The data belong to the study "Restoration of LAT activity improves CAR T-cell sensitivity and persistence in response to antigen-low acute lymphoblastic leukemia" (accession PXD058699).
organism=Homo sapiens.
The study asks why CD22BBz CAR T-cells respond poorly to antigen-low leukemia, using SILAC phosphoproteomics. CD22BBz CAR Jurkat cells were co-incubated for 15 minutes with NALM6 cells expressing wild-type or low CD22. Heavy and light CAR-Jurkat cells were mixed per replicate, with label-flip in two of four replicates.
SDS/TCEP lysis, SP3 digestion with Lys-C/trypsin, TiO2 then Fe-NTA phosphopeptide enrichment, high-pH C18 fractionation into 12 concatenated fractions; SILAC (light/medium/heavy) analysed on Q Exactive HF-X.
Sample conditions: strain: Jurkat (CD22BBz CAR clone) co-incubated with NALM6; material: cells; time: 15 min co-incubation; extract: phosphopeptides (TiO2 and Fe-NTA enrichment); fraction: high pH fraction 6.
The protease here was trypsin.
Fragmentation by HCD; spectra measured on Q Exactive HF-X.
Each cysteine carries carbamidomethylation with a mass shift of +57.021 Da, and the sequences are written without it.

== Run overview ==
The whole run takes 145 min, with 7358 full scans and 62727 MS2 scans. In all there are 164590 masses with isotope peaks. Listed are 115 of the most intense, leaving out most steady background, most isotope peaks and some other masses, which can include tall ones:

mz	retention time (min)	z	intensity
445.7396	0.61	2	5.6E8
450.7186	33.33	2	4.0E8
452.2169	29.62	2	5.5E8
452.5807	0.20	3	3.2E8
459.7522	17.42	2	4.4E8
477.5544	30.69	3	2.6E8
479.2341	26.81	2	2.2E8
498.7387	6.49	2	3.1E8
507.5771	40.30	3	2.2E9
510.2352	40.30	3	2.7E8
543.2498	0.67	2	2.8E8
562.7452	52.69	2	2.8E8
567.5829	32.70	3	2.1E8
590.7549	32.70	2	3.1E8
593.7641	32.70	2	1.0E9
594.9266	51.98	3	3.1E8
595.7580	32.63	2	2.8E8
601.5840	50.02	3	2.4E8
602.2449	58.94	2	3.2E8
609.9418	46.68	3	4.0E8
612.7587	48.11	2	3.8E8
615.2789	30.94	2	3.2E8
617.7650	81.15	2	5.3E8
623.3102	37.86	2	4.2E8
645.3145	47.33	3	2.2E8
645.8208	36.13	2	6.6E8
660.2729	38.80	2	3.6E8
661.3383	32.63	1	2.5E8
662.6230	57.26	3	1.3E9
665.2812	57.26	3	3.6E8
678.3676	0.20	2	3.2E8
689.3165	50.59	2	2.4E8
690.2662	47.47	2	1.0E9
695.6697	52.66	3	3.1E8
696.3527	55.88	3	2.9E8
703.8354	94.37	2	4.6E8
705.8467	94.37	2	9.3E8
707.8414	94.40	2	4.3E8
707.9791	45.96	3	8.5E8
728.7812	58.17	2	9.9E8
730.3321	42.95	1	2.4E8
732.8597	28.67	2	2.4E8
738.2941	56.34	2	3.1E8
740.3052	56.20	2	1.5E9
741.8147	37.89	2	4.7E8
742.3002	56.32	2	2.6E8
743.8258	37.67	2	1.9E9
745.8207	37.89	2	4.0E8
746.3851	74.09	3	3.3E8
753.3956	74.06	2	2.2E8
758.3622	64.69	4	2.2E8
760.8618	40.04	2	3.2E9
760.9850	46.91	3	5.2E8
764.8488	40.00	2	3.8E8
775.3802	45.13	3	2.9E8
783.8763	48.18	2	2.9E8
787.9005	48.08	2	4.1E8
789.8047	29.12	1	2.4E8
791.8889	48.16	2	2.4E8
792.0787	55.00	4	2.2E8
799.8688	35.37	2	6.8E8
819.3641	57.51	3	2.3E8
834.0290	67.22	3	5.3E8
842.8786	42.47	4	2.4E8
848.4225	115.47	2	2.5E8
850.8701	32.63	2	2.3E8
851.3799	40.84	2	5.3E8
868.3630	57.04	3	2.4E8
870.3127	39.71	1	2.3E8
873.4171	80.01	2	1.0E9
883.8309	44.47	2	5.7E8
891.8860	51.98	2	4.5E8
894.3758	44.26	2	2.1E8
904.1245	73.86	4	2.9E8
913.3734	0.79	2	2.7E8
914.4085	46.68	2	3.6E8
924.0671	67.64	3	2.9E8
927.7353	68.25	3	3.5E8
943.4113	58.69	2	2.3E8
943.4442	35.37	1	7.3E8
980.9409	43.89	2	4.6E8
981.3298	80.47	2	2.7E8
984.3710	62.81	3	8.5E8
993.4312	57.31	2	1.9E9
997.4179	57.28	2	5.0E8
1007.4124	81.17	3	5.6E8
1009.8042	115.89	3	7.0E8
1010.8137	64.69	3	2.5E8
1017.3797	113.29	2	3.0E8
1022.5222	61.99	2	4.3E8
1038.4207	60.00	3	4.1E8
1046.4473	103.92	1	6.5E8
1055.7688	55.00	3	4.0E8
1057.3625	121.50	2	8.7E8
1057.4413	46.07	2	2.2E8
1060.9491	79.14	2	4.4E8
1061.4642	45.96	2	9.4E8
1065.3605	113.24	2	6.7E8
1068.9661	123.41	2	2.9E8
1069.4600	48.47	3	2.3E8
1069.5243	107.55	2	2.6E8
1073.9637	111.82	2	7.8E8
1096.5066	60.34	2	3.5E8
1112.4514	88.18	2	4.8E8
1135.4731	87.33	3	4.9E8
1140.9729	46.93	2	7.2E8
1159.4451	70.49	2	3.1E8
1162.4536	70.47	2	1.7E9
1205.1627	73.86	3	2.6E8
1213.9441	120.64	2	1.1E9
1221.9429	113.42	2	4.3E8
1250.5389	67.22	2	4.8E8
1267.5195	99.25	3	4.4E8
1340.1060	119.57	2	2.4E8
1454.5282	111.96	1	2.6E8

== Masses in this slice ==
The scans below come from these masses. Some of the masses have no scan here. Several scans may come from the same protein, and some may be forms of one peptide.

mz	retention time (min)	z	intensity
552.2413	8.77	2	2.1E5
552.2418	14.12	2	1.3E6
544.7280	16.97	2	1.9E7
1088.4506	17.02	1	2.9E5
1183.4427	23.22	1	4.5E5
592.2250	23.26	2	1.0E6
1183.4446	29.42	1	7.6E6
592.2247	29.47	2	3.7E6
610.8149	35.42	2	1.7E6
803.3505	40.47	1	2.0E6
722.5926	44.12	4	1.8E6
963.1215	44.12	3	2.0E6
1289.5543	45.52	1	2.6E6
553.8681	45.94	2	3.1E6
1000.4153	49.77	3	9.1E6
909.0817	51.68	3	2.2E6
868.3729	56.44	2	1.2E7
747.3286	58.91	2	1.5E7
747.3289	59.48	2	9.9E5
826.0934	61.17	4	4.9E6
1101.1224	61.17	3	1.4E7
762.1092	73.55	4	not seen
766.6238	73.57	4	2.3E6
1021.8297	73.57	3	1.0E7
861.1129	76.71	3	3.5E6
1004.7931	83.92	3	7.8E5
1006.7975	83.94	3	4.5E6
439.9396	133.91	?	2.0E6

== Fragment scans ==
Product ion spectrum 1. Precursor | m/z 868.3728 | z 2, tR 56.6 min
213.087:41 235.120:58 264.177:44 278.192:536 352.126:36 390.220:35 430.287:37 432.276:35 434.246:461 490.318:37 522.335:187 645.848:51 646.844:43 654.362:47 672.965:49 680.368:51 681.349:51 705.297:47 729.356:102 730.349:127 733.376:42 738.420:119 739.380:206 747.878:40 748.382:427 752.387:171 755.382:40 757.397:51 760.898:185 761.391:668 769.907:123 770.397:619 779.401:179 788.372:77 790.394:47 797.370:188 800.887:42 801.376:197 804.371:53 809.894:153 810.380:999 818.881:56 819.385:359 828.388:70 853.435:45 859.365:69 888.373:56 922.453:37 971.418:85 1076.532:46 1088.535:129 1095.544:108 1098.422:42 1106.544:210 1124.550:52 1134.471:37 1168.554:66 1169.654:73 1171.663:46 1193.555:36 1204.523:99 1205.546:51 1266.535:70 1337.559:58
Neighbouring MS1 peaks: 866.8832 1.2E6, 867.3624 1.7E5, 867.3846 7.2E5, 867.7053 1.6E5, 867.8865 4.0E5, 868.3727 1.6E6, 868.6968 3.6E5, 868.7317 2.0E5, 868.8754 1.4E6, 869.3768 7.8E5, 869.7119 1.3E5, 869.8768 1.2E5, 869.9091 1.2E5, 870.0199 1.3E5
Fragment ions: 522.335 (y(4)); 853.435 (y(7)); 1204.523 (y(10)); 264.177 (b(2)); 922.453 (y(8)-H3PO4); 1106.544 (y(10)-H3PO4); 434.246 (b(4)-H3PO4); 819.385 (prec-H3PO4++); 859.365 (prec-H2O++)
Plausible peptides:
* R[Label:13C(6)]TTS[Phospho]PSS[Phospho]DTDLLDR[Label:13C(6)]: low, 60%
* R[Label:13C(6)]TTS[Phospho]PS[Phospho]SDTDLLDR[Label:13C(6)]: very low, 10%
The fragments leave the site open.
Source protein: PHD finger protein 12 (PHF12, Q96QT6), if the peptide is right

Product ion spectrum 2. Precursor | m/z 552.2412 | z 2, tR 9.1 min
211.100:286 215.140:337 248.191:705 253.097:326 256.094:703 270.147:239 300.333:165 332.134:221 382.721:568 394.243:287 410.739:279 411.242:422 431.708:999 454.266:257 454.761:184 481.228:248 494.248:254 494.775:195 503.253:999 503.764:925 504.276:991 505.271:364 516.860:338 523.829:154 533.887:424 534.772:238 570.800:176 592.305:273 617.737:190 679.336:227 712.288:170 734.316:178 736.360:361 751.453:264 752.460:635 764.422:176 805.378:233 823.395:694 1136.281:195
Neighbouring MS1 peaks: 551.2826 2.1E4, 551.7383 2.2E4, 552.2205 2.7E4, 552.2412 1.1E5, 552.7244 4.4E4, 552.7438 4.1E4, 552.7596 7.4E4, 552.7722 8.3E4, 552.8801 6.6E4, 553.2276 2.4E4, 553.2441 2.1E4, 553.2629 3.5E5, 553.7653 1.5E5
Fragment ions: 248.191 (y(2)); 505.271 (y(4)); 592.305 (y(5)); 679.336 (y(6)); 736.360 (y(7)); 823.395 (y(8)); 805.378 (y(8)-H2O); 270.147 (b(3)-H3PO4); 253.097 (a(2)); 503.253 (prec-H3PO4++)
Plausible peptides:
* S[Phospho]LSGSSPCPK[Label:2H(4)]: very high, 99%
Source protein: Serine/arginine repetitive matrix protein 2 (SRRM2, Q9UQ35)

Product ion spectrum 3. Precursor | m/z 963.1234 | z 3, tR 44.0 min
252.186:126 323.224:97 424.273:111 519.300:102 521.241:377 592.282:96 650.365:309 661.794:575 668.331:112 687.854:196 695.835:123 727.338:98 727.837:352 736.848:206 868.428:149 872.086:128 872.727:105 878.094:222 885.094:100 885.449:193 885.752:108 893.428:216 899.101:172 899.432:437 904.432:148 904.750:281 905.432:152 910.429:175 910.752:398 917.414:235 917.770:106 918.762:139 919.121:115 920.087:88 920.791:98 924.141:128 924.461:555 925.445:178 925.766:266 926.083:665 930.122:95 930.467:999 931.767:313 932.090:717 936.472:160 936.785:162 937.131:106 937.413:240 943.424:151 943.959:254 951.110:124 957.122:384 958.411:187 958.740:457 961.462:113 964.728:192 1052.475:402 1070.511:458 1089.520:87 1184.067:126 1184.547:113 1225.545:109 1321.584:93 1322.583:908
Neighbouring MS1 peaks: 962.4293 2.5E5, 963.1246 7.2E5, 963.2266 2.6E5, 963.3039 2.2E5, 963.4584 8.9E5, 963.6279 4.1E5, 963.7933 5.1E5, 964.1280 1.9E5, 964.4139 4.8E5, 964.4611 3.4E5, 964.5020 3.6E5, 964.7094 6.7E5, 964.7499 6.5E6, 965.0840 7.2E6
Fragment ions: 252.186 (y(2)); 323.224 (y(3)); 424.273 (y(4)); 650.365 (y(6)); 1184.067 (y(22)++); 521.241 (b(5)); 592.282 (b(6)); 1052.475 (b(10)); 943.959 (b(18)++); 905.432 (b(9)-H2O); 1070.511 (b(21)-H3PO4++); 930.467 (prec-H3PO4+++); 957.122 (prec-H2O+++)
Plausible peptides:
* R[Label:13C(6)]GEGDAPFSEPGTTSTQR[Label:13C(6)]PSS[Phospho]PETATK[Label:2H(4)]: moderate, 75%
* R[Label:13C(6)]GEGDAPFSEPGTTSTQR[Label:13C(6)]PS[Phospho]SPETATK[Label:2H(4)]: very low, 10%
The fragments leave the site open.
Source protein: Serine/arginine repetitive matrix protein 2 (SRRM2, Q9UQ35)

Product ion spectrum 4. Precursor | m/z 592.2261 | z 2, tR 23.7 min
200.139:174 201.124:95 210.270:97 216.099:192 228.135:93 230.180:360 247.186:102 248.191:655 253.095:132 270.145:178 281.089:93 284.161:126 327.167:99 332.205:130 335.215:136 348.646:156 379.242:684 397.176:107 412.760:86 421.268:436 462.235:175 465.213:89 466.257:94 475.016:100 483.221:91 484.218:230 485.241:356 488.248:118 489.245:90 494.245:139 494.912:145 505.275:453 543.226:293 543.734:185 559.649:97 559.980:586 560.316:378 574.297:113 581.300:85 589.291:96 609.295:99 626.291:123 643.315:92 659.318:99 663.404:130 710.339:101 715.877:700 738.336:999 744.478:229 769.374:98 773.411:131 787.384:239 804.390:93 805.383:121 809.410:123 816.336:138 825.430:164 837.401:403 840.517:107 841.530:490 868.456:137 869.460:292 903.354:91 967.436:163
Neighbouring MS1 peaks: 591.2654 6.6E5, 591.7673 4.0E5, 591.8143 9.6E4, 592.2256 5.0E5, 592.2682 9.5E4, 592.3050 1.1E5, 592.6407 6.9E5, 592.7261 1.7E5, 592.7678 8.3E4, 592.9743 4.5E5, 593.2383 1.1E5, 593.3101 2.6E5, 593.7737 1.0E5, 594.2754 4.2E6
Relative to scan 2, the neutral mass is about 79.97 Da heavier. The peaks in common include that scan's y(2) and y(4). Shifted by that mass: scan 2's y(7) to 816.336, y(8) to 903.354.
Fragment ions: 248.191 (y(2)); 505.275 (y(4)); 816.336 (y(7)); 903.354 (y(8)); 281.089 (b(2)); 230.180 (y(2)-H2O); 488.248 (y(4)-NH3); 574.297 (y(5)-H3PO4); 805.383 (y(8)-H3PO4); 270.145 (b(3)-H3PO4); 327.167 (b(4)-H3PO4); 253.095 (a(2))
Plausible peptides:
* S[Phospho]LSGSS[Phospho]PCPK[Label:2H(4)]: high, 90%
* S[Phospho]LSGS[Phospho]SPCPK[Label:2H(4)]: very low, 10%
The fragments leave the site open.
Source protein: Serine/arginine repetitive matrix protein 2 (SRRM2, Q9UQ35)

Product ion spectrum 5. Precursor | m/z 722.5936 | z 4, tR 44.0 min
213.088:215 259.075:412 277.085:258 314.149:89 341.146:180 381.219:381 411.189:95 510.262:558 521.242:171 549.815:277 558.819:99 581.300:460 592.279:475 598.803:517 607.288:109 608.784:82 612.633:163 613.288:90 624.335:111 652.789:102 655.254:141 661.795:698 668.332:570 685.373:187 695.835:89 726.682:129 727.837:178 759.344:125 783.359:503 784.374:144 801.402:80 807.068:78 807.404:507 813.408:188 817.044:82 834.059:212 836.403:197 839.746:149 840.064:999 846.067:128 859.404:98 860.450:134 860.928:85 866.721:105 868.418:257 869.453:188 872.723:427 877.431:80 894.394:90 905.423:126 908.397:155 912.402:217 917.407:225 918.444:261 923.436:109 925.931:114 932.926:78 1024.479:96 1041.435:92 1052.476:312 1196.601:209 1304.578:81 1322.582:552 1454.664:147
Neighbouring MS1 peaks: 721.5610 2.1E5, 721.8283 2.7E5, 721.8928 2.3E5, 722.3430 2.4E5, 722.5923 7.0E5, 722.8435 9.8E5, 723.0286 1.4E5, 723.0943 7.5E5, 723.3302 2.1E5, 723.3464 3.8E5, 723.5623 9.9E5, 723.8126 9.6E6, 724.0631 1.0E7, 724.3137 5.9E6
Fragment ions: 918.444 (y(17)++); 612.633 (y(17)+++); 521.242 (b(5)); 592.279 (b(6)); 836.403 (b(8)); 923.436 (b(9)); 1052.476 (b(10)); 869.453 (y(17)-H3PO4++); 905.423 (b(9)-H2O); 1024.479 (a(10))
Plausible peptides:
* R[Label:13C(6)]GEGDAPFSEPGTTSTQR[Label:13C(6)]PSS[Phospho]PETATK[Label:2H(4)]: very low, 20%
* R[Label:13C(6)]GEGDAPFSEPGTTSTQR[Label:13C(6)]PSSPET[Phospho]ATK[Label:2H(4)]: very low, 10%
* R[Label:13C(6)]GEGDAPFSEPGTTS[Phospho]TQR[Label:13C(6)]PSSPETATK[Label:2H(4)]: very low, 5%
* R[Label:13C(6)]GEGDAPFSEPGTTSTQR[Label:13C(6)]PSSPETAT[Phospho]K[Label:2H(4)]: very low, 5%
The fragments leave the site open.
Source protein: Serine/arginine repetitive matrix protein 2 (SRRM2, Q9UQ35), if the peptide is right

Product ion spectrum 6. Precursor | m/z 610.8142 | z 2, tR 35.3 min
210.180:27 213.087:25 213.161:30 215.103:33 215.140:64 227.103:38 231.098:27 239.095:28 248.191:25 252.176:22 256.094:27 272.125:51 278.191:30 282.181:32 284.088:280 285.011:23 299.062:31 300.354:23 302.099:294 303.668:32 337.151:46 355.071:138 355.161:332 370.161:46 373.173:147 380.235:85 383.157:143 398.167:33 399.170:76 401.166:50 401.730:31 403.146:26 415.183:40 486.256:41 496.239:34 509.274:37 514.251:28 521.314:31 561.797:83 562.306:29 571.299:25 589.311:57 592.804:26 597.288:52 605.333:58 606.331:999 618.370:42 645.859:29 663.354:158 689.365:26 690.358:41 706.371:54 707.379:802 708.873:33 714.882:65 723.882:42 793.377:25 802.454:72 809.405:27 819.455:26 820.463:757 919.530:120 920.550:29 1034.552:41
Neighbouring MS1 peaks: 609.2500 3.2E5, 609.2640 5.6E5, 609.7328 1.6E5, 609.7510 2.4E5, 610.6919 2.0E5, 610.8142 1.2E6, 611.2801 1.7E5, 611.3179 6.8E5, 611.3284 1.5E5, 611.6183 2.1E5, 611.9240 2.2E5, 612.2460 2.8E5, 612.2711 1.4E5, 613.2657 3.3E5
Fragment ions: 252.176 (y(2)); 380.235 (y(3)); 509.274 (y(4)); 606.331 (y(5)); 303.668 (y(5)++); 707.379 (y(6)); 820.463 (y(7)); 919.530 (y(8)); 1034.552 (y(9)); 302.099 (b(3)); 401.166 (b(4)); 514.251 (b(5)); 689.365 (y(6)-H2O); 690.358 (y(6)-NH3); 802.454 (y(7)-H2O); 401.730 (y(7)-H2O++); 284.088 (b(3)-H2O); 383.157 (b(4)-H2O); 496.239 (b(5)-H2O); 597.288 (b(6)-H2O); 373.173 (a(4)); 486.256 (a(5)); 213.161 (internal-VL); 215.103 (internal-DV); 215.140 (internal-LT); 227.103 (internal-PE); 272.125 (internal-GDV); 337.151 (internal-PEQ-H2O); 355.161 (internal-PEQ)
Plausible peptides:
* EGDVLTPEQAR[Label:13C(6)]: very high, 99%
Source protein: mRNA turnover protein 4 homolog (MRTO4, Q9UKD2)

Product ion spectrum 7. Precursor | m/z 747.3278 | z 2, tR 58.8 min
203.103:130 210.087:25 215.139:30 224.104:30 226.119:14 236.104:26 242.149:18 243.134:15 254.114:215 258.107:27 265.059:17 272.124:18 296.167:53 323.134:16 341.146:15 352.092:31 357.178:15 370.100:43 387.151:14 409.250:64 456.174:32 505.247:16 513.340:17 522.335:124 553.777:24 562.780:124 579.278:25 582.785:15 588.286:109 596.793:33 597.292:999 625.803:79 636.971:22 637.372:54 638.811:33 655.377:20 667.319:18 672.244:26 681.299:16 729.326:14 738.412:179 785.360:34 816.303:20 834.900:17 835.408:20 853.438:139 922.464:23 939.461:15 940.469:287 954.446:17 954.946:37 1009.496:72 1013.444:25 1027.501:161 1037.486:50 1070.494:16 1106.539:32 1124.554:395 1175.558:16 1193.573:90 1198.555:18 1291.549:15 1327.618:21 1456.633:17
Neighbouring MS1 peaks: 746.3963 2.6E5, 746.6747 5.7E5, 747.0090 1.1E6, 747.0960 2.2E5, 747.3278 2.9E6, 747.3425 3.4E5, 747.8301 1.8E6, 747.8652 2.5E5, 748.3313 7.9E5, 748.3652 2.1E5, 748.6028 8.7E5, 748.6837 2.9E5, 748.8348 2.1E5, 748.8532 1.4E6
Fragment ions: 296.167 (y(2)); 409.250 (y(3)); 522.335 (y(4)); 738.412 (y(6)); 853.438 (y(7)); 940.469 (y(8)); 1027.501 (y(9)); 1124.554 (y(10)); 562.780 (y(10)++); 1291.549 (y(11)); 203.103 (b(2)); 370.100 (b(3)); 922.464 (y(8)-H2O); 1009.496 (y(9)-H2O); 505.247 (y(9)-H2O++); 1106.539 (y(10)-H2O); 553.777 (y(10)-H2O++); 1193.573 (y(11)-H3PO4); 597.292 (y(11)-H3PO4++); 272.124 (b(3)-H3PO4); 352.092 (b(3)-H2O); 265.059 (internal-S[Phospho]P); 387.151 (internal-PSSD)
Plausible peptides:
* TTS[Phospho]PSSDTDLLDR[Label:13C(6)]: very high, 99%
Source protein: PHD finger protein 12 (PHF12, Q96QT6)

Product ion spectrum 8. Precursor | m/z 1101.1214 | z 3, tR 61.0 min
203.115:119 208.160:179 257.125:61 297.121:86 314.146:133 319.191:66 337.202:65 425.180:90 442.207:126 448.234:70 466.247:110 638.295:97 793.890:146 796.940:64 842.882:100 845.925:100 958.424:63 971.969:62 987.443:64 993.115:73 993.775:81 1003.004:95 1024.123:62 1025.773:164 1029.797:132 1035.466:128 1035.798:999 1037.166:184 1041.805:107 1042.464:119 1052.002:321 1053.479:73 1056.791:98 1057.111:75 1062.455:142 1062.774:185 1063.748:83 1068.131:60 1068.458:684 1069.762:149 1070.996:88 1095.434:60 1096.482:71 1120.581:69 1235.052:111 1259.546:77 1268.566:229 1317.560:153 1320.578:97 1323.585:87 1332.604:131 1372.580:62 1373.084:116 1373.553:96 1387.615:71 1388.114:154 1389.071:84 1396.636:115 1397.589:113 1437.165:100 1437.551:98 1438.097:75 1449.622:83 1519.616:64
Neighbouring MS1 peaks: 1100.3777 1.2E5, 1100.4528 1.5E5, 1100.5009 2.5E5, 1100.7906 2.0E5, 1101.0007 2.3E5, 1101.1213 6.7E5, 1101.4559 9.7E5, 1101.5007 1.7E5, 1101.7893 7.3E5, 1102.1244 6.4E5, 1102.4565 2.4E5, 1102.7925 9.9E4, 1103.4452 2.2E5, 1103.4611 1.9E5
Fragment ions: 208.160 (y(2)); 337.202 (y(3)); 466.247 (y(4)); 638.295 (y(6)); 314.146 (b(4)); 442.207 (b(5)); 1519.616 (b(14)); 971.969 (b(17)++); 319.191 (y(3)-H2O); 448.234 (y(4)-H2O); 842.882 (y(14)-H3PO4++); 1317.560 (y(22)-H3PO4++); 297.121 (b(4)-NH3); 425.180 (b(5)-NH3); 1070.996 (b(19)-H3PO4++); 1068.458 (prec-H3PO4+++); 1095.434 (prec-NH3+++); 257.125 (internal-AGQ)
Plausible peptides:
* GAGQQQSQEMMEVDR[Label:13C(6)]R[Label:13C(6)]VES[Phospho]EES[Phospho]GDEEGK[Label:2H(4)]: high, 90%
Source protein: Protein phosphatase 1 regulatory subunit 7 (PPP1R7, Q15435)

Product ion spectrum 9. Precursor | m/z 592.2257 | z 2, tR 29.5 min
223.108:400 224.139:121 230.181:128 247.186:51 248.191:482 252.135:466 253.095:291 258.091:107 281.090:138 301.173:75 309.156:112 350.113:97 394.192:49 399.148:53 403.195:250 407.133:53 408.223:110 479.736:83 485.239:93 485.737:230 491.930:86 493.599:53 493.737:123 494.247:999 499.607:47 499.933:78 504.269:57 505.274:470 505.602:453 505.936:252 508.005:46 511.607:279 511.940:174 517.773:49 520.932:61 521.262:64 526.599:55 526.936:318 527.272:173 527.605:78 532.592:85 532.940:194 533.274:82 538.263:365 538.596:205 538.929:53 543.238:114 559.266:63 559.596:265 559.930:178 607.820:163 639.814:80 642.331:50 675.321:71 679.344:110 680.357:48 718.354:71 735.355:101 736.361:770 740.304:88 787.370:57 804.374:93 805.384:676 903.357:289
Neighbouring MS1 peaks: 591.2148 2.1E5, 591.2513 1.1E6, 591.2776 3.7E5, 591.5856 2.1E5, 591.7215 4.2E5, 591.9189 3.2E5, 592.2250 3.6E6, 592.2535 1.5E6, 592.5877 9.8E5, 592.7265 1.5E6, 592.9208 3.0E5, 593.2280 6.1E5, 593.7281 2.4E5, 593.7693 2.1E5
The same precursor as scan 4, but 6 min later. A modification may sit on another residue here, which would move the fragments between the two sites. The peaks in common include scan 4's b(2), y(2), y(4) and y(8).
Fragment ions: 248.191 (y(2)); 408.223 (y(3)); 505.274 (y(4)); 679.344 (y(6)); 736.361 (y(7)); 903.357 (y(8)); 281.090 (b(2)); 230.181 (y(2)-H2O); 718.354 (y(7)-H2O); 805.384 (y(8)-H3PO4); 403.195 (y(8)-H3PO4++); 350.113 (b(3)-H3PO4); 407.133 (b(4)-H3PO4); 253.095 (a(2)); 543.238 (prec-H3PO4++)
Plausible peptides:
* S[Phospho]LS[Phospho]GSSPCPK[Label:2H(4)]: very high, 98%
Source protein: Serine/arginine repetitive matrix protein 2 (SRRM2, Q9UQ35)

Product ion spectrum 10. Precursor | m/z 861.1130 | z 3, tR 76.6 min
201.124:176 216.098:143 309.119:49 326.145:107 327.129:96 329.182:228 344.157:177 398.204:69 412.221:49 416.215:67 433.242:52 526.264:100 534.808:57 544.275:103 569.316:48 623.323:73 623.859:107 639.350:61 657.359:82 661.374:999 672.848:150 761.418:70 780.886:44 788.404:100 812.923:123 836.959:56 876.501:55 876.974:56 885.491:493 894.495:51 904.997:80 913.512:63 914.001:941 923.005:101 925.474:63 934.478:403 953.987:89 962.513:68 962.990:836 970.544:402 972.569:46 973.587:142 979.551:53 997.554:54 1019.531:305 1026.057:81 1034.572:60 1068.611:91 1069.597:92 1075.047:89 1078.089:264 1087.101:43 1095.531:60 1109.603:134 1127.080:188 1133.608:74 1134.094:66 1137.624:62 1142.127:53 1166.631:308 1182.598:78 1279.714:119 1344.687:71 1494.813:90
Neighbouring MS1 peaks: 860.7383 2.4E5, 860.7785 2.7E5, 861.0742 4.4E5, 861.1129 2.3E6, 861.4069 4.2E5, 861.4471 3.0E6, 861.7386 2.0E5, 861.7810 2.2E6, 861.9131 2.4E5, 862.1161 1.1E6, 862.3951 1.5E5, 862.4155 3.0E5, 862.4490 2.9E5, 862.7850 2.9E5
Fragment ions: 661.374 (y(6)); 1095.531 (y(10)); 1344.687 (y(12)); 672.848 (y(12)++); 780.886 (y(14)++); 934.478 (y(17)++); 962.990 (y(18)++); 1019.531 (y(19)++); 1127.080 (y(21)++); 201.124 (b(2)); 329.182 (b(3)); 416.215 (b(4)); 544.275 (b(5)); 657.359 (b(6)); 997.554 (y(10)-H3PO4); 623.859 (y(12)-H3PO4++); 836.959 (y(16)-H3PO4++); 885.491 (y(17)-H3PO4++); 925.474 (y(17)-H2O++); 914.001 (y(18)-H3PO4++); 953.987 (y(18)-H2O++); 970.544 (y(19)-H3PO4++); 1034.572 (y(20)-H3PO4++); 1075.047 (y(20)-NH3++); 1078.089 (y(21)-H3PO4++); 1142.127 (y(22)-H3PO4++); 1182.598 (y(22)-NH3++); 398.204 (b(4)-H2O); 526.264 (b(5)-H2O); 639.350 (b(6)-H2O); 216.098 (internal-QS); 326.145 (internal-QSQ-H2O); 344.157 (internal-QSQ)
Plausible peptides:
* TVQSQIGPPLTDSR[Label:13C(6)]PLGS[Phospho]PPNATR[Label:13C(6)]: high, 90%
Source protein: PHD finger protein 12 (PHF12, Q96QT6)

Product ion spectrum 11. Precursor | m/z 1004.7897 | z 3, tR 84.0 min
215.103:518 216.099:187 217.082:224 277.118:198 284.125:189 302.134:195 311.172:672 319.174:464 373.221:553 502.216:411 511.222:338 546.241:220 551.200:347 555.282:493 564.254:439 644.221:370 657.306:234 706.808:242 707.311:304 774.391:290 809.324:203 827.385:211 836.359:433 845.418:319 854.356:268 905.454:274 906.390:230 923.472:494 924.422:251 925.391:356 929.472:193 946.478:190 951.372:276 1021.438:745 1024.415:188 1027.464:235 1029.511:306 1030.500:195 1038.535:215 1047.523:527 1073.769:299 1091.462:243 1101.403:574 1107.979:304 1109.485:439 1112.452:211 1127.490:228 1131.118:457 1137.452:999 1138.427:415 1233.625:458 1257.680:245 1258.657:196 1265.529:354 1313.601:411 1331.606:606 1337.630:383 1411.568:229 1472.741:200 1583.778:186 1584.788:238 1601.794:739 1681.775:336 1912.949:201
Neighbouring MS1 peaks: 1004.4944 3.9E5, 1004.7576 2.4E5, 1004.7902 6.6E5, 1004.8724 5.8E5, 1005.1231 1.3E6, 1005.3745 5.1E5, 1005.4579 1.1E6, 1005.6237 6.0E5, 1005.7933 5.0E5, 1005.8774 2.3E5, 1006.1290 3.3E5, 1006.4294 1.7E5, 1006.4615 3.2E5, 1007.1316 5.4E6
Fragment ions: 373.221 (y(3)); 1101.403 (y(9)); 551.200 (y(9)++); 1411.568 (y(12)); 1337.630 (y(24)++); 564.254 (b(6)); 774.391 (b(8)); 845.418 (b(9)); 946.478 (b(10)); 1047.523 (b(11)); 1472.741 (b(15)); 1601.794 (b(16)); 809.324 (y(7)-H3PO4); 502.216 (y(9)-H3PO4++); 1313.601 (y(12)-H3PO4); 657.306 (y(12)-H3PO4++); 546.241 (b(6)-H2O); 1029.511 (b(11)-H2O); 1030.500 (b(11)-NH3); 1583.778 (b(16)-H2O); 1584.788 (b(16)-NH3); 311.172 (internal-PVN); 555.282 (internal-PLSQE)
Plausible peptides:
* HGGSPQPLATTPLSQEPVNPPS[Phospho]EAS[Phospho]PTR: moderate, 80%
Source protein: Serine/arginine repetitive matrix protein 2 (SRRM2, Q9UQ35), if the peptide is right

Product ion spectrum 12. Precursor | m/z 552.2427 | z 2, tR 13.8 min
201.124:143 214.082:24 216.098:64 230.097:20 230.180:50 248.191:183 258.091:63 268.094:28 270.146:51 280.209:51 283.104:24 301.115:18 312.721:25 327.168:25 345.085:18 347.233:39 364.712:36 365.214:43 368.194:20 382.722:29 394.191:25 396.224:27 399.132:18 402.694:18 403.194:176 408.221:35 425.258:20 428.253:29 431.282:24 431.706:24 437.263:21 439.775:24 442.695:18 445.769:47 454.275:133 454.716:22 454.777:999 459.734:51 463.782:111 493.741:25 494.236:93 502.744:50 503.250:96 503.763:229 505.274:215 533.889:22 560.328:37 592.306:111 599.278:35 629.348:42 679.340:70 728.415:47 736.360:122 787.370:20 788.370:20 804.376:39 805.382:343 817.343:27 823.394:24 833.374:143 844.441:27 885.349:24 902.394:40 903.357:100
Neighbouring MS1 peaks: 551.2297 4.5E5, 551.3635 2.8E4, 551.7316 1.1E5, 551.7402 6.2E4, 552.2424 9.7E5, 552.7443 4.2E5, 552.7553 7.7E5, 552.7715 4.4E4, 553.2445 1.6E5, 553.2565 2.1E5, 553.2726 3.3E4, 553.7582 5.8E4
Same precursor as scan 2, but 5 min later. A modification may sit on another residue here, which would move the fragments between the two sites. Recurring here: that scan's y(2), y(4), y(5), y(6) and y(7).
Fragment ions: 248.191 (y(2)); 408.221 (y(3)); 505.274 (y(4)); 592.306 (y(5)); 679.340 (y(6)); 736.360 (y(7)); 903.357 (y(8)); 201.124 (b(2)); 230.180 (y(2)-H2O); 805.382 (y(8)-H3PO4); 885.349 (y(8)-H2O); 403.194 (y(8)-H3PO4++); 459.734 (y(9)-H3PO4++); 270.146 (b(3)-H3PO4); 327.168 (b(4)-H3PO4); 503.250 (prec-H3PO4++)
Plausible peptides:
* SLS[Phospho]GSSPCPK[Label:2H(4)]: very high, 99%
Source protein: Serine/arginine repetitive matrix protein 2 (SRRM2, Q9UQ35)

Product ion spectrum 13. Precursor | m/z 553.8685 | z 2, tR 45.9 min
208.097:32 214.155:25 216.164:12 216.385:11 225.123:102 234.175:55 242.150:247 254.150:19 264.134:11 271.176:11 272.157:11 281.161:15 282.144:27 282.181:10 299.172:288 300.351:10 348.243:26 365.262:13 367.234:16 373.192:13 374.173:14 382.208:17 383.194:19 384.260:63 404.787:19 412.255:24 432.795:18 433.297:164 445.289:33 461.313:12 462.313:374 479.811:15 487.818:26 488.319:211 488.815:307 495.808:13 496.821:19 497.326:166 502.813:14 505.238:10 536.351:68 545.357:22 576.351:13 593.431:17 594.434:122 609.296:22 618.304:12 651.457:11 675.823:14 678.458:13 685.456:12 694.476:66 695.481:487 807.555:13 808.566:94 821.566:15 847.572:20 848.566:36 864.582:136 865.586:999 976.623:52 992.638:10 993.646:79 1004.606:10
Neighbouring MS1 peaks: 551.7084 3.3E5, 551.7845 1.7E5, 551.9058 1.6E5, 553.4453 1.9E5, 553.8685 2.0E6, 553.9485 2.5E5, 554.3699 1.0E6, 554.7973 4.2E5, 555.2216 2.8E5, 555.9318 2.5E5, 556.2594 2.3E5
Fragment ions: 695.481 (y(6)); 348.243 (y(6)++); 808.566 (y(7)); 404.787 (y(7)++); 865.586 (y(8)); 433.297 (y(8)++); 993.646 (y(9)); 497.326 (y(9)++); 242.150 (b(2)); 299.172 (b(3)); 412.255 (b(4)); 678.458 (y(6)-NH3); 847.572 (y(8)-H2O); 848.566 (y(8)-NH3); 976.623 (y(9)-NH3); 488.319 (y(9)-H2O++); 488.815 (y(9)-NH3++); 225.123 (b(2)-NH3); 281.161 (b(3)-H2O); 282.144 (b(3)-NH3); 214.155 (a(2)); 271.176 (a(3)); 384.260 (a(4)); 545.357 (prec-NH3++)
Plausible peptides:
* LQGLPTALK[Label:2H(4)]R[Label:13C(6)]: low, 40%

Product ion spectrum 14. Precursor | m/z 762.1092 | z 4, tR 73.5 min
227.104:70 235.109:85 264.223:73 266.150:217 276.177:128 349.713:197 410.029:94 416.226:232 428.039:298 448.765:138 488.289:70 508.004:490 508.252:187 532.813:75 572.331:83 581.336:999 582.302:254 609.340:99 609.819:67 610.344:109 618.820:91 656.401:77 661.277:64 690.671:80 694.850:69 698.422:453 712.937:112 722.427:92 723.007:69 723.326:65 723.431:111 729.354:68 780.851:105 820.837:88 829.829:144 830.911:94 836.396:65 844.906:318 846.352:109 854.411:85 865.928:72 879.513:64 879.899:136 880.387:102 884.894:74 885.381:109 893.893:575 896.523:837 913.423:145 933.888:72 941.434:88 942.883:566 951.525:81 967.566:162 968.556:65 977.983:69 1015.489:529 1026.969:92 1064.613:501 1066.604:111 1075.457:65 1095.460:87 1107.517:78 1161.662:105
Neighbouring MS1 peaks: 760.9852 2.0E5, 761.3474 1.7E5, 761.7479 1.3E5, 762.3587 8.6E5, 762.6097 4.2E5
Fragment ions: 488.289 (y(4)); 698.422 (y(6)); 349.713 (y(6)++); 896.523 (y(8)); 448.765 (y(8)++); 967.566 (y(9)); 1064.613 (y(10)); 532.813 (y(10)++); 1161.662 (y(11)); 581.336 (y(11)++); 416.226 (b(4)); 829.829 (b(15)++); 942.883 (b(17)++); 661.277 (b(18)+++); 1075.457 (b(20)++); 572.331 (y(11)-H2O++); 582.302 (b(6)-H3PO4); 846.352 (b(8)-H3PO4); 780.851 (b(15)-H3PO4++); 820.837 (b(15)-H2O++); 893.893 (b(17)-H3PO4++); 933.888 (b(17)-H2O++); 227.104 (internal-PE); 266.150 (internal-PPA)
Plausible peptides:
* SATRPS[Phospho]PS[Phospho]PERSSTGPEPPAPTPLLAER: moderate, 70%
* SATRPS[Phospho]PSPERSS[Phospho]TGPEPPAPTPLLAER: very low, 5%
* SATRPS[Phospho]PSPERS[Phospho]STGPEPPAPTPLLAER: very low, 5%
The fragments leave the site open.
Source protein: Serine/arginine repetitive matrix protein 2 (SRRM2, Q9UQ35), if the peptide is right

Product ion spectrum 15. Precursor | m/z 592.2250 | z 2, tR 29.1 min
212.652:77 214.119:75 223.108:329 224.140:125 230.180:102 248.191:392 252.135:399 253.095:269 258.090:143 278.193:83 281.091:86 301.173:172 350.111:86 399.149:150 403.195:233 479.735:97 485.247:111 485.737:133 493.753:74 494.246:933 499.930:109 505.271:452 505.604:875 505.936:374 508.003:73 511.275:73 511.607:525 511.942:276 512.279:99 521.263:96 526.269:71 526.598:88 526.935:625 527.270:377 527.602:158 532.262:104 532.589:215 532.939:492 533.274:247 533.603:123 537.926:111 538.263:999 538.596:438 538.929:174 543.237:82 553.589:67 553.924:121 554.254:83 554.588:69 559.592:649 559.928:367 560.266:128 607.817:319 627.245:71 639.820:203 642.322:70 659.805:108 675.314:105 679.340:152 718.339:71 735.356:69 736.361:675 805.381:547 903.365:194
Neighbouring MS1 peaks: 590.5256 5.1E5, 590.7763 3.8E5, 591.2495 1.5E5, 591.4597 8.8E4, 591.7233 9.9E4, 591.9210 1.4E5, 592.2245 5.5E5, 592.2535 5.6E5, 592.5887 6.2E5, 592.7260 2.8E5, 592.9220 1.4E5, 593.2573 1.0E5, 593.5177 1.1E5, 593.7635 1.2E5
The same precursor as scan 9 and at about the same time. The peaks in common include scan 9's b(2), y(2), y(4), y(6), y(7) and y(8).
Fragment ions: 248.191 (y(2)); 505.271 (y(4)); 679.340 (y(6)); 736.361 (y(7)); 903.365 (y(8)); 281.091 (b(2)); 230.180 (y(2)-H2O); 805.381 (y(8)-H3PO4); 403.195 (y(8)-H3PO4++); 350.111 (b(3)-H3PO4); 253.095 (a(2)); 543.237 (prec-H3PO4++)
Plausible peptides:
* S[Phospho]LS[Phospho]GSSPCPK[Label:2H(4)]: very high, 98%
Source protein: Serine/arginine repetitive matrix protein 2 (SRRM2, Q9UQ35)

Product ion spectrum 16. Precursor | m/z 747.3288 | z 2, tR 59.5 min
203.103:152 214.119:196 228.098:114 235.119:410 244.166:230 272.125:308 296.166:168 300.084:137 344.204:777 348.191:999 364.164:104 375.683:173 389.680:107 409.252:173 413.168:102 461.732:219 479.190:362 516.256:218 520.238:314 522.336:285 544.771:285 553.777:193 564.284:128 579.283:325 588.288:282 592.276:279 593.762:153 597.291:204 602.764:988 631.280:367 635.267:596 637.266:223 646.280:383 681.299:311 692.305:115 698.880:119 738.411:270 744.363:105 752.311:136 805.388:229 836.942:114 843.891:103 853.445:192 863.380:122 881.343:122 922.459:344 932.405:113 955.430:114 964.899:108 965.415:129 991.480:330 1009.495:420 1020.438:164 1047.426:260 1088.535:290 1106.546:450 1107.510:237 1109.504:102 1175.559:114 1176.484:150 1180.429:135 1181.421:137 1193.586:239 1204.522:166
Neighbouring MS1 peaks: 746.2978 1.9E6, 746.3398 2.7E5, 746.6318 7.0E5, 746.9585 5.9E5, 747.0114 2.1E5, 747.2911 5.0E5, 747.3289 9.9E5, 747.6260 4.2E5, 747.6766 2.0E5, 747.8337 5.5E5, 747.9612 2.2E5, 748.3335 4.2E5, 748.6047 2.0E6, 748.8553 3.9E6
The same precursor as scan 7. A modification may sit on another residue here, which would move the fragments between the two sites. Recurring here: that scan's b(2), y(2), y(3), y(4), y(6) and y(7).
Fragment ions: 296.166 (y(2)); 409.252 (y(3)); 522.336 (y(4)); 738.411 (y(6)); 853.445 (y(7)); 1020.438 (y(8)); 1204.522 (y(10)); 602.764 (y(10)++); 646.280 (y(11)++); 203.103 (b(2)); 922.459 (y(8)-H3PO4); 461.732 (y(8)-H3PO4++); 1009.495 (y(9)-H3PO4); 1106.546 (y(10)-H3PO4); 553.777 (y(10)-H3PO4++); 593.762 (y(10)-H2O++); 1193.586 (y(11)-H3PO4); 597.291 (y(11)-H3PO4++); 272.125 (b(3)-H2O)
Plausible peptides:
* TTSPSS[Phospho]DTDLLDR[Label:13C(6)]: very high, 98%
Source protein: PHD finger protein 12 (PHF12, Q96QT6)

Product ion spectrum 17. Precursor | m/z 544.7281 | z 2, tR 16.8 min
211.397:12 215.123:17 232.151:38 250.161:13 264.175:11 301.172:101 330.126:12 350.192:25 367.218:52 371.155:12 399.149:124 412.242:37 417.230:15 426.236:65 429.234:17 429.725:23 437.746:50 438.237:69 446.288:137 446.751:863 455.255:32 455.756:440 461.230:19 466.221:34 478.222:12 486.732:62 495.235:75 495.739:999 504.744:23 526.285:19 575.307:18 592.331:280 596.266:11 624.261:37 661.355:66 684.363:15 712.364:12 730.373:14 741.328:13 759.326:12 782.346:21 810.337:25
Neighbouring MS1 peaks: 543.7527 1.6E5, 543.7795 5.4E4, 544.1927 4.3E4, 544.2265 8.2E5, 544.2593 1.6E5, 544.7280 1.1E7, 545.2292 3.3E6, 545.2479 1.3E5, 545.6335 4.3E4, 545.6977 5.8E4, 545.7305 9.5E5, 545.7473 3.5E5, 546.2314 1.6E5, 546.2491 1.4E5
Fragment ions: 367.218 (y(2)); 592.331 (y(4)); 759.326 (y(5)); 461.230 (y(6)++); 330.126 (b(2)); 350.192 (y(2)-NH3); 575.307 (y(4)-NH3); 661.355 (y(5)-H3PO4); 741.328 (y(5)-H2O); 371.155 (y(5)-H2O++); 412.242 (y(6)-H3PO4++); 232.151 (b(2)-H3PO4); 399.149 (b(3)-H3PO4); 624.261 (b(5)-H3PO4); 810.337 (b(6)-H3PO4); 495.739 (prec-H3PO4++)
Plausible peptides:
* S[Phospho]R[Label:13C(6)]S[Phospho]PQWR[Label:13C(6)]: very high, 99%
Source protein: Serine/arginine repetitive matrix protein 2 (SRRM2, Q9UQ35)

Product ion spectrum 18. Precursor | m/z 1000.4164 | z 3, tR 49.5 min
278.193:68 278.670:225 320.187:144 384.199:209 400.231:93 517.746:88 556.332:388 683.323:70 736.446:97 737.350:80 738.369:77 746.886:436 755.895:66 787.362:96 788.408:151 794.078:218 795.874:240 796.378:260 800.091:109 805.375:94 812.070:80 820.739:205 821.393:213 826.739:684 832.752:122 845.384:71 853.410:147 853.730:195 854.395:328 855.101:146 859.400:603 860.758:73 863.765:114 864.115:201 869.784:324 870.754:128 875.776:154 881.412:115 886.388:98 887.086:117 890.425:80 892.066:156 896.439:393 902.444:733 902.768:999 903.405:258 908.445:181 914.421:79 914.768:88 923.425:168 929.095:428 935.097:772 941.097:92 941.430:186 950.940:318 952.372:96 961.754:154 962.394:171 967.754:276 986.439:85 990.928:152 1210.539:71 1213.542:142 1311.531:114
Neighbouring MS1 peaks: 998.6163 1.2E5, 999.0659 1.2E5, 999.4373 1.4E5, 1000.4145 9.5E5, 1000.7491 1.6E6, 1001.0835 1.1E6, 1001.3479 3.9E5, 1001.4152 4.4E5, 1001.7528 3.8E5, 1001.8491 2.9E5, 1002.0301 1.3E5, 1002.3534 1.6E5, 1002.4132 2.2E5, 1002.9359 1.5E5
Fragment ions: 556.332 (y(4)); 278.670 (y(4)++); 737.350 (y(5)); 683.323 (y(11)++); 795.874 (y(13)++); 986.439 (y(16)++); 320.187 (y(5)-H3PO4++); 517.746 (y(8)-NH3++); 746.886 (y(13)-H3PO4++); 787.362 (y(13)-NH3++); 967.754 (prec-H3PO4+++); 796.378 (y(13)++ iso1)
Plausible peptides:
* S[Phospho]GT[Phospho]PPRQGSITS[Phospho]PQANEQSVT[Phospho]PQRR: very low, 25%
* SGT[Phospho]PPRQGS[Phospho]ITS[Phospho]PQANEQSVT[Phospho]PQRR: very low, 15%
* S[Phospho]GTPPRQGS[Phospho]ITS[Phospho]PQANEQSVT[Phospho]PQRR: very low, 10%
The fragments leave the site open.
Source protein: Serine/arginine repetitive matrix protein 2 (SRRM2, Q9UQ35), if the peptide is right

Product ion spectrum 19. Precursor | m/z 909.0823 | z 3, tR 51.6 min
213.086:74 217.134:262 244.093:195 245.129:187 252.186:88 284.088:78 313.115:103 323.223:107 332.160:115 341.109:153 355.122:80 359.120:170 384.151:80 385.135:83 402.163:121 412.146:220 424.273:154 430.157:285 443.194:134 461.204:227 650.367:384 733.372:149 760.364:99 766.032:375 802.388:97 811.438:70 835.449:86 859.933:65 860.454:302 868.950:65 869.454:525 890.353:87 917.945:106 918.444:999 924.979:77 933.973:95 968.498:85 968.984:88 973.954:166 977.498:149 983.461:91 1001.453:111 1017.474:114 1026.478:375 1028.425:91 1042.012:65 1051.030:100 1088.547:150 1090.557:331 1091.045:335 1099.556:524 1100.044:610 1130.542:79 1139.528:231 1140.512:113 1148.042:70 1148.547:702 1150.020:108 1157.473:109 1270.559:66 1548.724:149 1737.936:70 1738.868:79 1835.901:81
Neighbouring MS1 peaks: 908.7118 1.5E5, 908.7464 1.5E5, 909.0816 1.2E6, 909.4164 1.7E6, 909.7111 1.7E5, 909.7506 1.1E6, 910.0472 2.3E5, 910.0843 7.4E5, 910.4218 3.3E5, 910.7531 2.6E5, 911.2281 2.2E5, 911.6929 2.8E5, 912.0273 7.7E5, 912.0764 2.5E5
Fragment ions: 252.186 (y(2)); 323.223 (y(3)); 424.273 (y(4)); 650.367 (y(6)); 1001.453 (y(9)); 918.444 (y(17)++); 1026.478 (y(19)++); 1148.547 (y(21)++); 244.093 (b(3)); 359.120 (b(4)); 430.157 (b(5)); 890.353 (b(9)); 869.454 (y(17)-H3PO4++); 933.973 (y(18)-H3PO4++); 973.954 (y(18)-H2O++); 977.498 (y(19)-H3PO4++); 1017.474 (y(19)-H2O++); 1051.030 (y(20)-H3PO4++); 1099.556 (y(21)-H3PO4++); 1139.528 (y(21)-H2O++); 341.109 (b(4)-H2O); 412.146 (b(5)-H2O); 402.163 (a(5)); 217.134 (internal-PF-CO); 245.129 (internal-PF); 332.160 (internal-PFS); 461.204 (internal-PFSE)
Plausible peptides:
* GEGDAPFSEPGTTSTQR[Label:13C(6)]PSS[Phospho]PETATK[Label:2H(4)]: moderate, 75%
* GEGDAPFSEPGTTSTQR[Label:13C(6)]PS[Phospho]SPETATK[Label:2H(4)]: very low, 15%
The fragments leave the site open.
Source protein: Serine/arginine repetitive matrix protein 2 (SRRM2, Q9UQ35)

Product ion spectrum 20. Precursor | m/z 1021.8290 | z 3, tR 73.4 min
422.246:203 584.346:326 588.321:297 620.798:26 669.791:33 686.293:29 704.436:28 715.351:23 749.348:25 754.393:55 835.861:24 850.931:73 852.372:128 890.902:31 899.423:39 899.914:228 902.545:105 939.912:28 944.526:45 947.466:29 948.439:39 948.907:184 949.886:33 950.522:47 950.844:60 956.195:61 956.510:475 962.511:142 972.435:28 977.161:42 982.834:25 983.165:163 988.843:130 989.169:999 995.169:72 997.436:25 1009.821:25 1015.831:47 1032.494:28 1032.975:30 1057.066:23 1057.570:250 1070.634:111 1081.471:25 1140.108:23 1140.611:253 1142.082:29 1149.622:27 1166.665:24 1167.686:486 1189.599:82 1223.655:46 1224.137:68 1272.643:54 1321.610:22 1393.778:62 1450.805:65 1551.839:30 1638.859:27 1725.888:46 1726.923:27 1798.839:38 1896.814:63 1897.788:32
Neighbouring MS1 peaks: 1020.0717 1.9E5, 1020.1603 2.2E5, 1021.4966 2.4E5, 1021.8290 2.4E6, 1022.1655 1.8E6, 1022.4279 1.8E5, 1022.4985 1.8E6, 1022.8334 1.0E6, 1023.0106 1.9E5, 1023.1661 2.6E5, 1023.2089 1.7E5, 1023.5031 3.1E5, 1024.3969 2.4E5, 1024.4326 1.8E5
Fragment ions: 704.436 (y(6)); 902.545 (y(8)); 1070.634 (y(10)); 1167.686 (y(11)); 584.346 (y(11)++); 1393.778 (y(13)); 1450.805 (y(14)); 1551.839 (y(15)); 1638.859 (y(16)); 1725.888 (y(17)); 944.526 (y(18)++); 1057.570 (y(20)++); 1189.599 (y(22)++); 1321.610 (y(24)++); 422.246 (b(4)); 686.293 (b(6)); 669.791 (b(11)++); 835.861 (b(15)++); 1896.814 (b(17)); 948.907 (b(17)++); 997.436 (b(18)++); 1081.471 (b(20)++); 1140.611 (y(22)-H3PO4++); 1272.643 (y(24)-H3PO4++); 588.321 (b(6)-H3PO4); 852.372 (b(8)-H3PO4); 620.798 (b(11)-H3PO4++); 1798.839 (b(17)-H3PO4); 899.914 (b(17)-H3PO4++); 939.912 (b(17)-H2O++); 948.439 (b(18)-H3PO4++); 1032.494 (b(20)-H3PO4++); 989.169 (prec-H3PO4+++); 1015.831 (prec-H2O+++)
Plausible peptides:
* SATR[Label:13C(6)]PS[Phospho]PS[Phospho]PER[Label:13C(6)]SSTGPEPPAPTPLLAER[Label:13C(6)]: high, 90%
Source protein: Serine/arginine repetitive matrix protein 2 (SRRM2, Q9UQ35)

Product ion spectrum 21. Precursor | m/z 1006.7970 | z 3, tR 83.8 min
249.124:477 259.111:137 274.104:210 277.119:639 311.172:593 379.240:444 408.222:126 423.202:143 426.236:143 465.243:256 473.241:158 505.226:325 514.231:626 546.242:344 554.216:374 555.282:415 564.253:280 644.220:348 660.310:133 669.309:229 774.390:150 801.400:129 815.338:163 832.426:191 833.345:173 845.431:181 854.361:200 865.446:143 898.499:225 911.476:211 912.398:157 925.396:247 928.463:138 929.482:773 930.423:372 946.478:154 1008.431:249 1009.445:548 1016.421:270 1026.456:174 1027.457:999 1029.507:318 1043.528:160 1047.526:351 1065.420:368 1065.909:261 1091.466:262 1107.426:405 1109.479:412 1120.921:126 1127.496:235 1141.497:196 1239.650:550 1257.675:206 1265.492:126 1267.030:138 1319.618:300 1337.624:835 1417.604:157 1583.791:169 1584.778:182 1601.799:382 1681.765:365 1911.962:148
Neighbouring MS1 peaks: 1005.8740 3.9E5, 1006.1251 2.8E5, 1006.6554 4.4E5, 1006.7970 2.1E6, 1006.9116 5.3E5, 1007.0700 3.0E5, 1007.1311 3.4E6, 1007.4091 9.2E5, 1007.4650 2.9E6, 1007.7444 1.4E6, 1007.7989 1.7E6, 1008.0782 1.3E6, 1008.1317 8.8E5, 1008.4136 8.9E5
Fragment ions: 379.240 (y(3)); 546.242 (y(4)); 833.345 (y(7)); 1027.457 (y(9)); 514.231 (y(9)++); 1141.497 (y(10)); 644.220 (b(6)); 854.361 (b(8)); 925.396 (b(9)); 1026.456 (b(10)); 1127.496 (b(11)); 564.253 (b(11)++); 1337.624 (b(13)); 669.309 (b(13)++); 1681.765 (b(16)); 815.338 (y(7)-H2O); 832.426 (y(8)-H3PO4); 912.398 (y(8)-H2O); 929.482 (y(9)-H3PO4); 1009.445 (y(9)-H2O); 465.243 (y(9)-H3PO4++); 505.226 (y(9)-H2O++); 1043.528 (y(10)-H3PO4); 928.463 (b(10)-H3PO4); 1008.431 (b(10)-H2O); 1029.507 (b(11)-H3PO4); 1109.479 (b(11)-H2O); 1239.650 (b(13)-H3PO4); 1319.618 (b(13)-H2O); 660.310 (b(13)-H2O++); 1583.791 (b(16)-H3PO4); 930.423 (b(18)-H2O++); 311.172 (internal-PVN); 408.222 (internal-PVNP); 426.236 (internal-PLSQ); 555.282 (internal-PLSQE)
Plausible peptides:
* HGGS[Phospho]PQPLATTPLSQEPVNPPSEAS[Phospho]PTR[Label:13C(6)]: low, 45%
* HGGS[Phospho]PQPLATTPLSQEPVNPPS[Phospho]EASPTR[Label:13C(6)]: very low, 20%
* HGGSPQPLATTPLS[Phospho]QEPVNPPSEAS[Phospho]PTR[Label:13C(6)]: very low, 15%
The fragments leave the site open.
Source protein: Serine/arginine repetitive matrix protein 2 (SRRM2, Q9UQ35), if the peptide is right

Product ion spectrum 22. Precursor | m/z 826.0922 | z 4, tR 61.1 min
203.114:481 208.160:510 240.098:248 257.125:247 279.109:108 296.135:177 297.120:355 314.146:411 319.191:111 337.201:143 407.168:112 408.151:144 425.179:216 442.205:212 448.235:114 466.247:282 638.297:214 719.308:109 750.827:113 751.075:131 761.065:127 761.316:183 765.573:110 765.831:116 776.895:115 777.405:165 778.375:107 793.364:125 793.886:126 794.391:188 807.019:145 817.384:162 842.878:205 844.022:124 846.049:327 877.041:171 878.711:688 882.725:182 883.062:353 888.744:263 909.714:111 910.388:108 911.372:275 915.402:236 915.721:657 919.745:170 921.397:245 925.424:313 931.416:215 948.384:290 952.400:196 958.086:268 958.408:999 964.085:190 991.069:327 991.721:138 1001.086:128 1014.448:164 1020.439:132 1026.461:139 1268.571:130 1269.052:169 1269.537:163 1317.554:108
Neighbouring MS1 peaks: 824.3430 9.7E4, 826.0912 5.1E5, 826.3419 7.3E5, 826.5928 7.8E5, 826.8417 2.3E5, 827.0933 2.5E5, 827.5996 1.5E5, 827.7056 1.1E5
Same neutral mass as scan 8, in a different charge state and at about the same time. The peaks in common include that scan's b(4), b(5), y(2), y(3), y(4) and y(6).
Fragment ions: 208.160 (y(2)); 337.201 (y(3)); 466.247 (y(4)); 638.297 (y(6)); 911.372 (y(22)+++); 314.146 (b(4)); 442.205 (b(5)); 319.191 (y(3)-H2O); 448.235 (y(4)-H2O); 842.878 (y(14)-H3PO4++); 1014.448 (y(17)-H3PO4++); 1317.554 (y(22)-H3PO4++); 296.135 (b(4)-H2O); 297.120 (b(4)-NH3); 425.179 (b(5)-NH3); 257.125 (internal-AGQ)
Plausible peptides:
* GAGQQQSQEMMEVDR[Label:13C(6)]R[Label:13C(6)]VES[Phospho]EES[Phospho]GDEEGK[Label:2H(4)]: high, 85%
Source protein: Protein phosphatase 1 regulatory subunit 7 (PPP1R7, Q15435)

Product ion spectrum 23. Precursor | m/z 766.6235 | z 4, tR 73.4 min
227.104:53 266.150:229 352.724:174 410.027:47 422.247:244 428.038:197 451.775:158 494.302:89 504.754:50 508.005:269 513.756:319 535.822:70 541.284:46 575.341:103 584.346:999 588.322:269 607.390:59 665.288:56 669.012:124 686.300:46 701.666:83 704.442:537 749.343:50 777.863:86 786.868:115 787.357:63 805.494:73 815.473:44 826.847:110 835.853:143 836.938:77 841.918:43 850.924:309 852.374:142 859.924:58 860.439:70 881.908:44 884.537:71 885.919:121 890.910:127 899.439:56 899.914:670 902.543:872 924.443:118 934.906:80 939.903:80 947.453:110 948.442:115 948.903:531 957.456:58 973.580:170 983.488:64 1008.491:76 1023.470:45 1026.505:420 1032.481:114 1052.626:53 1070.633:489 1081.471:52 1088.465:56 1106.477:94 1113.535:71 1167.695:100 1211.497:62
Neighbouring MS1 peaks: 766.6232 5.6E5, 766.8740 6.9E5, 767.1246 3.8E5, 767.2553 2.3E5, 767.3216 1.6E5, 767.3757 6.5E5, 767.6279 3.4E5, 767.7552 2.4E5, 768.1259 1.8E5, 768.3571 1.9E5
The same neutral mass as scan 20, at another charge and at about the same time. The peaks in common include that scan's b(15)++, b(17)++, b(20)++, y(6), y(8), y(10), y(11) and y(11)++.
Fragment ions: 494.302 (y(4)); 607.390 (y(5)); 704.442 (y(6)); 352.724 (y(6)++); 805.494 (y(7)); 902.543 (y(8)); 451.775 (y(8)++); 973.580 (y(9)); 1070.633 (y(10)); 535.822 (y(10)++); 1167.695 (y(11)); 584.346 (y(11)++); 422.247 (b(4)); 686.300 (b(6)); 835.853 (b(15)++); 948.903 (b(17)++); 665.288 (b(18)+++); 1081.471 (b(20)++); 787.357 (b(22)+++); 884.537 (y(8)-H2O); 1052.626 (y(10)-H2O); 575.341 (y(11)-H2O++); 588.322 (b(6)-H3PO4); 852.374 (b(8)-H3PO4); 786.868 (b(15)-H3PO4++); 826.847 (b(15)-H2O++); 899.914 (b(17)-H3PO4++); 939.903 (b(17)-H2O++); 948.442 (b(18)-H3PO4++); 1032.481 (b(20)-H3PO4++); 227.104 (internal-PE); 266.150 (internal-PPA)
Plausible peptides:
* SATR[Label:13C(6)]PS[Phospho]PS[Phospho]PER[Label:13C(6)]SSTGPEPPAPTPLLAER[Label:13C(6)]: moderate, 75%
* SATR[Label:13C(6)]PS[Phospho]PSPER[Label:13C(6)]SS[Phospho]TGPEPPAPTPLLAER[Label:13C(6)]: very low, 5%
* SATR[Label:13C(6)]PS[Phospho]PSPER[Label:13C(6)]S[Phospho]STGPEPPAPTPLLAER[Label:13C(6)]: very low, 5%
The fragments leave the site open.
Source protein: Serine/arginine repetitive matrix protein 2 (SRRM2, Q9UQ35)

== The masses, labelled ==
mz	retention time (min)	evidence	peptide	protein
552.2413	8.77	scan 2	S[Phospho]LSGSSPCPK[Label:2H(4)]	SRRM2
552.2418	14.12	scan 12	SLS[Phospho]GSSPCPK[Label:2H(4)]	SRRM2
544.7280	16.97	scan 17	S[Phospho]R[Label:13C(6)]S[Phospho]PQWR[Label:13C(6)]	SRRM2
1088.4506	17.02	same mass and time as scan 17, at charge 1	S[Phospho]R[Label:13C(6)]S[Phospho]PQWR[Label:13C(6)]	SRRM2
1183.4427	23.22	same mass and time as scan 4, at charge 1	S[Phospho]LSGSS[Phospho]PCPK[Label:2H(4)] (site uncertain)	SRRM2
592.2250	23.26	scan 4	S[Phospho]LSGSS[Phospho]PCPK[Label:2H(4)] (site uncertain)	SRRM2
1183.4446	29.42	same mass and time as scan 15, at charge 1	S[Phospho]LS[Phospho]GSSPCPK[Label:2H(4)]	SRRM2
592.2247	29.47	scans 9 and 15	S[Phospho]LS[Phospho]GSSPCPK[Label:2H(4)]	SRRM2
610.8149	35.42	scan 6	EGDVLTPEQAR[Label:13C(6)]	MRTO4
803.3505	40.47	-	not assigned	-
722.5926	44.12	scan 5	R[Label:13C(6)]GEGDAPFSEPGTTSTQR[Label:13C(6)]PSS[Phospho]PETATK[Label:2H(4)] (only a guess)	SRRM2, if the peptide is right
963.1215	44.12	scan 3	R[Label:13C(6)]GEGDAPFSEPGTTSTQR[Label:13C(6)]PSS[Phospho]PETATK[Label:2H(4)] (site uncertain)	SRRM2
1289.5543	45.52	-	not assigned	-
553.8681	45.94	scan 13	LQGLPTALK[Label:2H(4)]R[Label:13C(6)] (only a guess)	-
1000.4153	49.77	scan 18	S[Phospho]GT[Phospho]PPRQGSITS[Phospho]PQANEQSVT[Phospho]PQRR (only a guess)	SRRM2, if the peptide is right
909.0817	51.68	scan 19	GEGDAPFSEPGTTSTQR[Label:13C(6)]PSS[Phospho]PETATK[Label:2H(4)] (site uncertain)	SRRM2
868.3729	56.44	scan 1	R[Label:13C(6)]TTS[Phospho]PSS[Phospho]DTDLLDR[Label:13C(6)] (uncertain)	PHF12, if the peptide is right
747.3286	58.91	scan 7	TTS[Phospho]PSSDTDLLDR[Label:13C(6)]	PHF12
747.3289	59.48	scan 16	TTSPSS[Phospho]DTDLLDR[Label:13C(6)]	PHF12
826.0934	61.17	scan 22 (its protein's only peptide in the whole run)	GAGQQQSQEMMEVDR[Label:13C(6)]R[Label:13C(6)]VES[Phospho]EES[Phospho]GDEEGK[Label:2H(4)]	PPP1R7 (rests on one peptide)
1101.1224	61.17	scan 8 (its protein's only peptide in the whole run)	GAGQQQSQEMMEVDR[Label:13C(6)]R[Label:13C(6)]VES[Phospho]EES[Phospho]GDEEGK[Label:2H(4)]	PPP1R7 (rests on one peptide)
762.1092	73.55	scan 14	SATRPS[Phospho]PS[Phospho]PERSSTGPEPPAPTPLLAER (uncertain)	SRRM2, if the peptide is right
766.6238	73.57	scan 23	SATR[Label:13C(6)]PS[Phospho]PS[Phospho]PER[Label:13C(6)]SSTGPEPPAPTPLLAER[Label:13C(6)] (site uncertain)	SRRM2
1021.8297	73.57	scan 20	SATR[Label:13C(6)]PS[Phospho]PS[Phospho]PER[Label:13C(6)]SSTGPEPPAPTPLLAER[Label:13C(6)]	SRRM2
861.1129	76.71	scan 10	TVQSQIGPPLTDSR[Label:13C(6)]PLGS[Phospho]PPNATR[Label:13C(6)]	PHF12
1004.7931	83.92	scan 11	HGGSPQPLATTPLSQEPVNPPS[Phospho]EAS[Phospho]PTR (uncertain)	SRRM2, if the peptide is right
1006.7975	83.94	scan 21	HGGS[Phospho]PQPLATTPLSQEPVNPPSEAS[Phospho]PTR[Label:13C(6)] (only a guess)	SRRM2, if the peptide is right
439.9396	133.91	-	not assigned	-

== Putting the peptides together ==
- Scans 2, 3, 4, 9, 12, 15, 17, 19, 20 and 23: 5 peptides of Serine/arginine repetitive matrix protein 2 (SRRM2, Q9UQ35). These scans cover residues 303-329, 346-373, 508-514 and 778-787 of its 2752 residues. Scans 5, 11, 14, 18 and 21 may belong here too.
- Scans 7, 10 and 16: 2 peptides of PHD finger protein 12 (PHF12, Q96QT6). These scans cover residues 129-141 and 645-668 of its 1004 residues. Scan 1 may belong here too.